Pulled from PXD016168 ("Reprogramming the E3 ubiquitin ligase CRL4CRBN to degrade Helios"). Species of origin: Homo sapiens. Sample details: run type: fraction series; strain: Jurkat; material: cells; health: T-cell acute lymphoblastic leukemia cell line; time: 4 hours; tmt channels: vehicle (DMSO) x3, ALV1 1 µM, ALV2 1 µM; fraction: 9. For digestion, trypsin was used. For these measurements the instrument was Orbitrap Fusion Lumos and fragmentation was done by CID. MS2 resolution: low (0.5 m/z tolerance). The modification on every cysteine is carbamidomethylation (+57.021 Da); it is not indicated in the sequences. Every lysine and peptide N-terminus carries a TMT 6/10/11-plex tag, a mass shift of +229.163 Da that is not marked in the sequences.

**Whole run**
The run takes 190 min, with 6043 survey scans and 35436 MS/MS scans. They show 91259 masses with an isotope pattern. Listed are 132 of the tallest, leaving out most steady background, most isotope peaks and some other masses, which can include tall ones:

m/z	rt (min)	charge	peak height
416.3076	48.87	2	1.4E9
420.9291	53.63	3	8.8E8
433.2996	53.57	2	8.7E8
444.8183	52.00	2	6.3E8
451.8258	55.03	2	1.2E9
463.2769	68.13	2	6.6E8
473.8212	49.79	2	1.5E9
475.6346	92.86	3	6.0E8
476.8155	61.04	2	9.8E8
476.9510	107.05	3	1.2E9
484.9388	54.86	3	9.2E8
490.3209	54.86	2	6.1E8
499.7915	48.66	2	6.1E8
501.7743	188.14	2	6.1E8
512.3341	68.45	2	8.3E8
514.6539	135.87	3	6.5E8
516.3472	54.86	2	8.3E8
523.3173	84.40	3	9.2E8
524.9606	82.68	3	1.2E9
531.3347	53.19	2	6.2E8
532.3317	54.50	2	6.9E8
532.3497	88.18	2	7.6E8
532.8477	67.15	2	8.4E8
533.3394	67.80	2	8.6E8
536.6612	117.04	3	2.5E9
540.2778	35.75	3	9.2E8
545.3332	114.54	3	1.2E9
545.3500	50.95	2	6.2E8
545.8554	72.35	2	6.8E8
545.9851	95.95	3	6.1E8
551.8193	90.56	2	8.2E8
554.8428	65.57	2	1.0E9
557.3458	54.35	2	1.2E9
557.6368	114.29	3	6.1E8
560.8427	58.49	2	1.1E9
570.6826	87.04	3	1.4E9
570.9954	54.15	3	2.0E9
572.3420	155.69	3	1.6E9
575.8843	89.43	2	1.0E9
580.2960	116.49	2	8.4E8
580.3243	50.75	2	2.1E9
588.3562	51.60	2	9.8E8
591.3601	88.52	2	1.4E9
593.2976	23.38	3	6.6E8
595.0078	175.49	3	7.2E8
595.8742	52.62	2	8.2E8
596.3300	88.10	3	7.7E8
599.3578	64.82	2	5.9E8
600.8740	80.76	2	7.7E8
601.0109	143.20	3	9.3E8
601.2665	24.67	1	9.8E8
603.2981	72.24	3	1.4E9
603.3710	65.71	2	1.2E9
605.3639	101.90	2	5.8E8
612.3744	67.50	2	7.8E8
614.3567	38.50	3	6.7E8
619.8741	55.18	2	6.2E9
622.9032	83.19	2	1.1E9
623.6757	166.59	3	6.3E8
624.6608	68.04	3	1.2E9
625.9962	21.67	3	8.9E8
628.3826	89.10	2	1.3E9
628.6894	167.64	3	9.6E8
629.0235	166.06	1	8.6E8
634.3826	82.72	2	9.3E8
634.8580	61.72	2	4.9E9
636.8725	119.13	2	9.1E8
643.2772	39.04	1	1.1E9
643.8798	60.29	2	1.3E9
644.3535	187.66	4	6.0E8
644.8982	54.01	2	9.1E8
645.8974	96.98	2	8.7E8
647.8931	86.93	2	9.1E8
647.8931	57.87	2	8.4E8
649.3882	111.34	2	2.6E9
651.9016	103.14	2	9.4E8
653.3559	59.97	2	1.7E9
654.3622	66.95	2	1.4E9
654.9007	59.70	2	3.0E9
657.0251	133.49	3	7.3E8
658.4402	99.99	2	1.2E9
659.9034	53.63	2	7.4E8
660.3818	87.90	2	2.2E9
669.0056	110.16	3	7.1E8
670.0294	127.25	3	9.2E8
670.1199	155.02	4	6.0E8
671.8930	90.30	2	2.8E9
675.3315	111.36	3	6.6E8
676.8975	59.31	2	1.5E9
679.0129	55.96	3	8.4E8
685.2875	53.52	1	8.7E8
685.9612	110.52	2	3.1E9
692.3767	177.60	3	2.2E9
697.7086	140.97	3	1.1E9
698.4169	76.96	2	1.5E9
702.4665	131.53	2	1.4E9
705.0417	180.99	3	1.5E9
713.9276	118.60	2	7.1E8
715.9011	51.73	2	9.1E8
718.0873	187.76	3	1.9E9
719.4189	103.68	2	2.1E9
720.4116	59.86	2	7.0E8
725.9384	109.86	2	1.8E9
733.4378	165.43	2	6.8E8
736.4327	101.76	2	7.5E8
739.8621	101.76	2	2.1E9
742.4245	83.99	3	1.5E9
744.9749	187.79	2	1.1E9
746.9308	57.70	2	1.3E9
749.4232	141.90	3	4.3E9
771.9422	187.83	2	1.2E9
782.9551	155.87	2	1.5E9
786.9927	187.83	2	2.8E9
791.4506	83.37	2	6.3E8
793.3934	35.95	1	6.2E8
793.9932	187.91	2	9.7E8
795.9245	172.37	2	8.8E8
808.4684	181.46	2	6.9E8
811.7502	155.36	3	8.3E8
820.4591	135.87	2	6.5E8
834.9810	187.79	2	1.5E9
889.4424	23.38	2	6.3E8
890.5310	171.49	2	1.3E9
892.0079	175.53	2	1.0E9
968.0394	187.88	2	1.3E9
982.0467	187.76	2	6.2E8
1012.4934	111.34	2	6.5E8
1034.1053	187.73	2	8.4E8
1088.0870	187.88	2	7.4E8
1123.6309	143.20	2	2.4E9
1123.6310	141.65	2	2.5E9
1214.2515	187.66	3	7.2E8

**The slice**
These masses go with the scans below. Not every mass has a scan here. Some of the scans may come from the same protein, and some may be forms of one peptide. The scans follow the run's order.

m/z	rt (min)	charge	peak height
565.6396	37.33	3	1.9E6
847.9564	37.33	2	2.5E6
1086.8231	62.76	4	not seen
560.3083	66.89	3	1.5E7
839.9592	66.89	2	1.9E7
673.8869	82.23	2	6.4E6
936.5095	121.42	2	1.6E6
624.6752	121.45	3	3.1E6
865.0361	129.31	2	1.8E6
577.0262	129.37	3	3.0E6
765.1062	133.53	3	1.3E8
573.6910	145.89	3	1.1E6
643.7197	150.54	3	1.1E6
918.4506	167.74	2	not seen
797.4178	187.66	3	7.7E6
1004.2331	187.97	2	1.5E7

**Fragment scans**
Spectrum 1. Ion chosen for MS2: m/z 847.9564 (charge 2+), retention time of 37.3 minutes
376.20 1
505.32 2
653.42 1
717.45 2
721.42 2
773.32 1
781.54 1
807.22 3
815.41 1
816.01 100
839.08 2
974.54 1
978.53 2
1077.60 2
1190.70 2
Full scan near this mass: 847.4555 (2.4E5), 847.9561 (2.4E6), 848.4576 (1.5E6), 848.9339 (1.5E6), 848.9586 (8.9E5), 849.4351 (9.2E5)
Peaks accounted for: 721.42 y4, 978.53 y6, 717.45 b4, 974.54 b6
Best match: M[Oxidation]QLVQESEEK
Match confidence: fairly high, 90%
Not ruled out: none close
From: Protein PIGBOS1 (PIGBOS1, A0A0B4J2F0)

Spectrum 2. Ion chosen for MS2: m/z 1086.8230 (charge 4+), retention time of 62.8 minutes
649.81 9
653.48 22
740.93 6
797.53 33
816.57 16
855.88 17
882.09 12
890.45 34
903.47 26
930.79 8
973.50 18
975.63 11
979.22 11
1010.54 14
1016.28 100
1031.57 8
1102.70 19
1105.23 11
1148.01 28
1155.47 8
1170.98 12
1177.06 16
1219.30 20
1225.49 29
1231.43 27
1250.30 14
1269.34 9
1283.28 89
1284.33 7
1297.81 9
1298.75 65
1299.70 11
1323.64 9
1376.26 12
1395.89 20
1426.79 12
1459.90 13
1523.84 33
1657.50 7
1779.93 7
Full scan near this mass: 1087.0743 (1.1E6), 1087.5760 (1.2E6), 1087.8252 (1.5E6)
Peaks accounted for: 653.48 y4, 816.57 y5, 903.47 y6, 1031.57 y7, 1102.70 y8, 1298.75 y10, 1426.79 y11, 1779.93 y14, 890.45 y14 2+, 1376.26 y23 2+, 740.93 b10 2+, 797.53 b11 2+, 975.63 b15 2+, 1155.47 b18 2+, 1219.30 b19 2+, 1283.28 b20 2+, 855.88 b20 3+, 1395.89 b22 2+, 1459.90 b23 2+, 1523.84 b24 2+, 1016.28 b24 3+, 1657.50 b27 2+, 1148.01 b28 3+, 1177.06 b29 3+, 1231.43 b30 3+, 1299.70 y10 iso1
Best match: RPLEQQQPHHIPTSAPVYQQPQQQPVAQSYGGYK
Match confidence: high, 99%
Not ruled out: none close
From: LIM and SH3 domain protein 1 (LASP1, Q14847)

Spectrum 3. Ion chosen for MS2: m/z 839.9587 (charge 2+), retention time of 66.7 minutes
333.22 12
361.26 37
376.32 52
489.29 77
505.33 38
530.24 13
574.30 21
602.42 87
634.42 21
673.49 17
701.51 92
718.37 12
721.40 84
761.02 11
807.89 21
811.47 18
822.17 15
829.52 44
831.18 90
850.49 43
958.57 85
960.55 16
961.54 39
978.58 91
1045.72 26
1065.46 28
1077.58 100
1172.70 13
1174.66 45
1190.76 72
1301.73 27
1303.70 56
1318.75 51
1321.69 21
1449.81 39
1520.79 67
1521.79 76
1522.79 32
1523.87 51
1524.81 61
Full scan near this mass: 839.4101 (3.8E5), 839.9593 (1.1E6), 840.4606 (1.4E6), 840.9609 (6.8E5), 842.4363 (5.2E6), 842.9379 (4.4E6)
Relative to scan 1, the neutral mass is about 16.00 Da lighter. The peaks in common include scan 1's y4 and y6. Moved by the same mass: scan 1's b4 to 701.51, b6 to 958.57.
Peaks accounted for: 376.32 y1, 505.33 y2, 634.42 y3, 721.40 y4, 850.49 y5, 978.58 y6, 1077.58 y7, 1190.76 y8, 1318.75 y9, 361.26 b1, 489.29 b2, 602.42 b3, 701.51 b4, 829.52 b5, 958.57 b6, 1045.72 b7, 1174.66 b8, 1303.70 b9, 960.55 y6-H2O, 530.24 y7-H2O 2+, 1172.70 y8-H2O, 1301.73 y9-NH3, 811.47 b5-H2O, 333.22 a1, 574.30 a3, 673.49 a4, 831.18 precursor-H2O 2+
Best match: MQLVQESEEK
Match confidence: high, 99%
Not ruled out: none close
From: Protein PIGBOS1 (PIGBOS1, A0A0B4J2F0)

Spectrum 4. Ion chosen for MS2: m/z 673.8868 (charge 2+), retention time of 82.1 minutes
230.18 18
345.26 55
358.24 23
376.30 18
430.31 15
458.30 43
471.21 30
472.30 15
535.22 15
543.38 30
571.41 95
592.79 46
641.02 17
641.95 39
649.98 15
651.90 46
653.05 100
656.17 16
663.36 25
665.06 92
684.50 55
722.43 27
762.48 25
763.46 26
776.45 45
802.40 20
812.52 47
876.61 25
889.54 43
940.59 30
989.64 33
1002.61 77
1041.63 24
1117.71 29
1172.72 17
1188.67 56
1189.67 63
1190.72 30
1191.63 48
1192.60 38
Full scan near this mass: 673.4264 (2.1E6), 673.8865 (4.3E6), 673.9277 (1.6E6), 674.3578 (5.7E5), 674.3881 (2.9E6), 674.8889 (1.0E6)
Peaks accounted for: 535.22 y4, 663.36 y5, 776.45 y6, 889.54 y7, 1002.61 y8, 345.26 b1, 458.30 b2, 571.41 b3, 684.50 b4, 812.52 b5, 940.59 b6, 1041.63 b7, 1172.72 b8, 430.31 a2, 543.38 a3, 665.06 precursor-H2O 2+
Best match: DLLIQQTMR
Match confidence: high, 99%
Not ruled out: none close
From: E3 ubiquitin-protein ligase UBR5 (UBR5, O95071)

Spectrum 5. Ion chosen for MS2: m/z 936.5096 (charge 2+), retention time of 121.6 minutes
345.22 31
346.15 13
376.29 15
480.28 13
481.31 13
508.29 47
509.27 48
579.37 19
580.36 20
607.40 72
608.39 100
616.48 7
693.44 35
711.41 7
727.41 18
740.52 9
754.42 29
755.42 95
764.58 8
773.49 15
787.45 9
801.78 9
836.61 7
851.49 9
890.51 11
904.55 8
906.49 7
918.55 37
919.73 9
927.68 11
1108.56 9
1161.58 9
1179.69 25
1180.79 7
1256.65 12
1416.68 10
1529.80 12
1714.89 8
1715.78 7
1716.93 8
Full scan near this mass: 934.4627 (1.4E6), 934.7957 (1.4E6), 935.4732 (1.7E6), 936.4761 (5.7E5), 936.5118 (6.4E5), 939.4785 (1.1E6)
Peaks accounted for: 376.29 y1, 693.44 y4, 764.58 y5, 851.49 y6, 1256.65 y10, 1416.68 y11, 1529.80 y12, 616.48 b3, 787.45 b5, 1108.56 b8, 1179.69 b9, 579.37 y3-NH3, 1161.58 b9-H2O, 906.49 a6, 927.68 precursor-H2O 2+, 1180.79 b9 iso1
Best match: ILCGNFSSAPYGK
Match confidence: high, 99%
Not ruled out: none close
From: DNA polymerase epsilon subunit 2 (POLE2, P56282)

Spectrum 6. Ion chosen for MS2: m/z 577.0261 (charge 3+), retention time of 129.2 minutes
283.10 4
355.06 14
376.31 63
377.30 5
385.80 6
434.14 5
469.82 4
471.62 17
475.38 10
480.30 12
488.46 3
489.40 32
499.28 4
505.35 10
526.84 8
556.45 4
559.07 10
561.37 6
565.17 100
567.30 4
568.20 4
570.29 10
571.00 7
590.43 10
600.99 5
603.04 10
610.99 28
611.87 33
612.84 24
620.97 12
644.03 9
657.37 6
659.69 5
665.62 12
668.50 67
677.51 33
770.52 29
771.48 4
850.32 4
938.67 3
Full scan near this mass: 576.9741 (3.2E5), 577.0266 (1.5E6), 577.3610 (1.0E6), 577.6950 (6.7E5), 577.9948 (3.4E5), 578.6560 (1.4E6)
Peaks accounted for: 376.31 y1, 489.40 y2, 590.43 y3, 677.51 y4, 480.30 y7 2+, 657.37 b4, 770.52 b5, 938.67 b7, 469.82 b7 2+, 526.84 b8 2+, 570.29 b9 2+, 620.97 b10 2+, 561.37 b9-H2O 2+, 611.87 b10-H2O 2+, 668.50 b11-H2O 2+, 377.30 y1 iso1, 771.48 b5 iso1
Best match: SLINLPANSTIK
Match confidence: high, 99%
Not ruled out: none close
From: E3 ubiquitin-protein ligase UBR5 (UBR5, O95071)

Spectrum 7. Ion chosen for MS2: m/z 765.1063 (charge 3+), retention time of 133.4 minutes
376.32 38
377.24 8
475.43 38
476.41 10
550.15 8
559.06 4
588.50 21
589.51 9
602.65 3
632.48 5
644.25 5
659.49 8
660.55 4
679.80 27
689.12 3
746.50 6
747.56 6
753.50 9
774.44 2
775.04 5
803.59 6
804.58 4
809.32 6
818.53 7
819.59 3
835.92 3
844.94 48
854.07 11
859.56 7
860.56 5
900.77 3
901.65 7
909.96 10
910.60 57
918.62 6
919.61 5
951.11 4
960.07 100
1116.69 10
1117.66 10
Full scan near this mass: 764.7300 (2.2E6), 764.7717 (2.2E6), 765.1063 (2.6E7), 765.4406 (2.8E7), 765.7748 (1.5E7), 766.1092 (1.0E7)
Peaks accounted for: 376.32 y1, 475.43 y2, 588.50 y3, 659.49 y4, 803.59 y6, 918.62 y7, 632.48 b4, 859.56 b6, 1116.69 b9, 559.06 b9 2+, 909.96 b17 2+, 550.15 b9-H2O 2+, 844.94 b16-H2O 2+ or b16-NH3 2+, 377.24 y1 iso1, 476.41 y2 iso1, 660.55 y4 iso1, 804.58 y6 iso1, 860.56 b6 iso1
Best match: TTTVNIGSISTADGSALVK
Match confidence: high, 99%
Not ruled out: none close
From: Exosome complex component RRP43 (EXOSC8, Q96B26)

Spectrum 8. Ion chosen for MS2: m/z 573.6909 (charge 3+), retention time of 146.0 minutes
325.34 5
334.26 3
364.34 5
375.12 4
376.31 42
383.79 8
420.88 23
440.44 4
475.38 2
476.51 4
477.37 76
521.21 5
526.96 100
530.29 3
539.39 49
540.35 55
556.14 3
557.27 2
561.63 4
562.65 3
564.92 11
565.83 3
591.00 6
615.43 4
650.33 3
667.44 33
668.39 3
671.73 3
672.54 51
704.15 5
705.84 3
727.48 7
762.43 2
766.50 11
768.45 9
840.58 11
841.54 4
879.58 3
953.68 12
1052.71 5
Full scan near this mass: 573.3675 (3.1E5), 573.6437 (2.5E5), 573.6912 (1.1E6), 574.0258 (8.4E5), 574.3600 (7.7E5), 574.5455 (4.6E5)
Peaks accounted for: 376.31 y1, 539.39 y2, 667.44 y3, 334.26 y3 2+, 766.50 y4, 383.79 y4 2+, 879.58 y5, 440.44 y5 2+, 727.48 b5, 364.34 b5 2+, 840.58 b6, 420.88 b6 2+, 953.68 b7, 477.37 b7 2+, 1052.71 b8, 526.96 b8 2+, 591.00 b9 2+, 672.54 b10 2+, 668.39 y3 iso1, 841.54 b6 iso1
Best match: GNINVILVQYK
Match confidence: high, 99%
Not ruled out: none close
From: Interleukin-1 receptor accessory protein (IL1RAP, Q9NPH3)

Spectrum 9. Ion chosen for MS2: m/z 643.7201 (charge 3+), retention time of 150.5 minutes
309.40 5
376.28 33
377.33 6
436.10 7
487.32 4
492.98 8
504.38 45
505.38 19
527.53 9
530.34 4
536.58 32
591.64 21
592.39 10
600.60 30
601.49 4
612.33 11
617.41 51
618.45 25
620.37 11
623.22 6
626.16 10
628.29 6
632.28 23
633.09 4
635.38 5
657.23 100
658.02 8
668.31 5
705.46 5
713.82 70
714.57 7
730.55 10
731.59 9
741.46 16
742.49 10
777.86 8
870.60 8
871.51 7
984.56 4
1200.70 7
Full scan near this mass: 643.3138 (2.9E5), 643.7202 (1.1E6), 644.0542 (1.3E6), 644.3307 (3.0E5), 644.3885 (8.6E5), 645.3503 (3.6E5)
Peaks accounted for: 376.28 y1, 504.38 y2, 617.41 y3, 309.40 y3 2+, 730.55 y4, 530.34 y7 2+, 628.29 b4, 741.46 b5, 870.60 b6, 984.56 b7, 492.98 b7 2+, 536.58 b8 2+, 600.60 b9 2+, 657.23 b10 2+, 713.82 b11 2+, 487.32 y2-NH3, 527.53 b8-H2O 2+, 591.64 b9-H2O 2+, 377.33 y1 iso1, 505.38 y2 iso1, 618.45 y3 iso1
Best match: IADVIENSQIIQK
Match confidence: high, 99%
Not ruled out: none close
From: Exosome complex component RRP43 (EXOSC8, Q96B26)

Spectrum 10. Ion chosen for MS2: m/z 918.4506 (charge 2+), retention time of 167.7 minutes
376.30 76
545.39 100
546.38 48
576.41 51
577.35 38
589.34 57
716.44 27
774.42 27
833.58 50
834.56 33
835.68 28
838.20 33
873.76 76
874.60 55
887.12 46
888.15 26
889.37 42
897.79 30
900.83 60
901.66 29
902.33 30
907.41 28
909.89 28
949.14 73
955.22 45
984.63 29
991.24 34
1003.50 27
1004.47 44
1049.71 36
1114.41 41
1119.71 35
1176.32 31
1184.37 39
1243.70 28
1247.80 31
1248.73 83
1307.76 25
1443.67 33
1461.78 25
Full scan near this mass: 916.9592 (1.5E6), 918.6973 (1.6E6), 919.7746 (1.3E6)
Peaks accounted for: no assignments
Best match: no peptide assigned

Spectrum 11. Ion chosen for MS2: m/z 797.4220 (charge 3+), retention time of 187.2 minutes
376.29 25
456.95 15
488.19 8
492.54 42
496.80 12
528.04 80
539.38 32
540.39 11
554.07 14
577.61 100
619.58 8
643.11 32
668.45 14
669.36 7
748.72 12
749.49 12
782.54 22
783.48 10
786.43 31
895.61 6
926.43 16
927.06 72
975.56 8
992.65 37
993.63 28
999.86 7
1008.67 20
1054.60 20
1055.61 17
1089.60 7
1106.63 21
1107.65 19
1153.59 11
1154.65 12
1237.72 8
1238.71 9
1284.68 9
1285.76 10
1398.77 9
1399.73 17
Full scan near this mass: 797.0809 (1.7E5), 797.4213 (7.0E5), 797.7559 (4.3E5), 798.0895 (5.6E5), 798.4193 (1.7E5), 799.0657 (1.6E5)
Peaks accounted for: 376.29 y1, 539.38 y2, 668.45 y3, 782.54 y4, 895.61 y5, 992.65 y6, 496.80 y6 2+, 1106.63 y7, 554.07 y7 2+, 1237.72 y8, 619.58 y8 2+, 456.95 b6 2+, 492.54 b7 2+, 1054.60 b8, 528.04 b8 2+, 1153.59 b9, 577.61 b9 2+, 1284.68 b10, 643.11 b10 2+, 1398.77 b11, 748.72 b12 2+, 975.56 y6-NH3, 1089.60 y7-NH3, 540.39 y2 iso1, 669.36 y3 iso1, 783.48 y4 iso1, 993.63 y6 iso1, 1055.61 b8 iso1
Best match: AYGEVYAAVMNPINEYK
Match confidence: high, 99%
Not ruled out: none close
From: Conserved oligomeric Golgi complex subunit 6 (COG6, Q9Y2V7)

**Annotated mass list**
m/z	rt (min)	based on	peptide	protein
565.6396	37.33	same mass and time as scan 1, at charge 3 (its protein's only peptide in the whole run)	M[Oxidation]QLVQESEEK	PIGBOS1 (rests on one peptide)
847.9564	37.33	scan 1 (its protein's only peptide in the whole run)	M[Oxidation]QLVQESEEK	PIGBOS1 (rests on one peptide)
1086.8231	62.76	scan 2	RPLEQQQPHHIPTSAPVYQQPQQQPVAQSYGGYK	LASP1
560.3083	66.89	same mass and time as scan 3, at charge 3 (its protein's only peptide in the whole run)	MQLVQESEEK	PIGBOS1 (rests on one peptide)
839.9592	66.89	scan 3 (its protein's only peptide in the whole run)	MQLVQESEEK	PIGBOS1 (rests on one peptide)
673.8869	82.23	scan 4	DLLIQQTMR	UBR5
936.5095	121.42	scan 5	ILCGNFSSAPYGK	POLE2
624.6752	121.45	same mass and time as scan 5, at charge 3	ILCGNFSSAPYGK	POLE2
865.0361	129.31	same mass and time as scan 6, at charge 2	SLINLPANSTIK	UBR5
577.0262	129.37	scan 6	SLINLPANSTIK	UBR5
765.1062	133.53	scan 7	TTTVNIGSISTADGSALVK	EXOSC8
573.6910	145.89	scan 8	GNINVILVQYK	IL1RAP
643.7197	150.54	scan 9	IADVIENSQIIQK	EXOSC8
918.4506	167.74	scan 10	not assigned	-
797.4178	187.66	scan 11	AYGEVYAAVMNPINEYK	COG6
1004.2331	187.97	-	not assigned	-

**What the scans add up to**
- Scans 4 and 6: 2 peptides of E3 ubiquitin-protein ligase UBR5 (UBR5, O95071). These scans cover residues 850-861 and 2249-2257 of its 2799 residues.
- Scans 7 and 9: 2 peptides of Exosome complex component RRP43 (EXOSC8, Q96B26). These scans cover residues 34-52 and 109-121 of its 276 residues.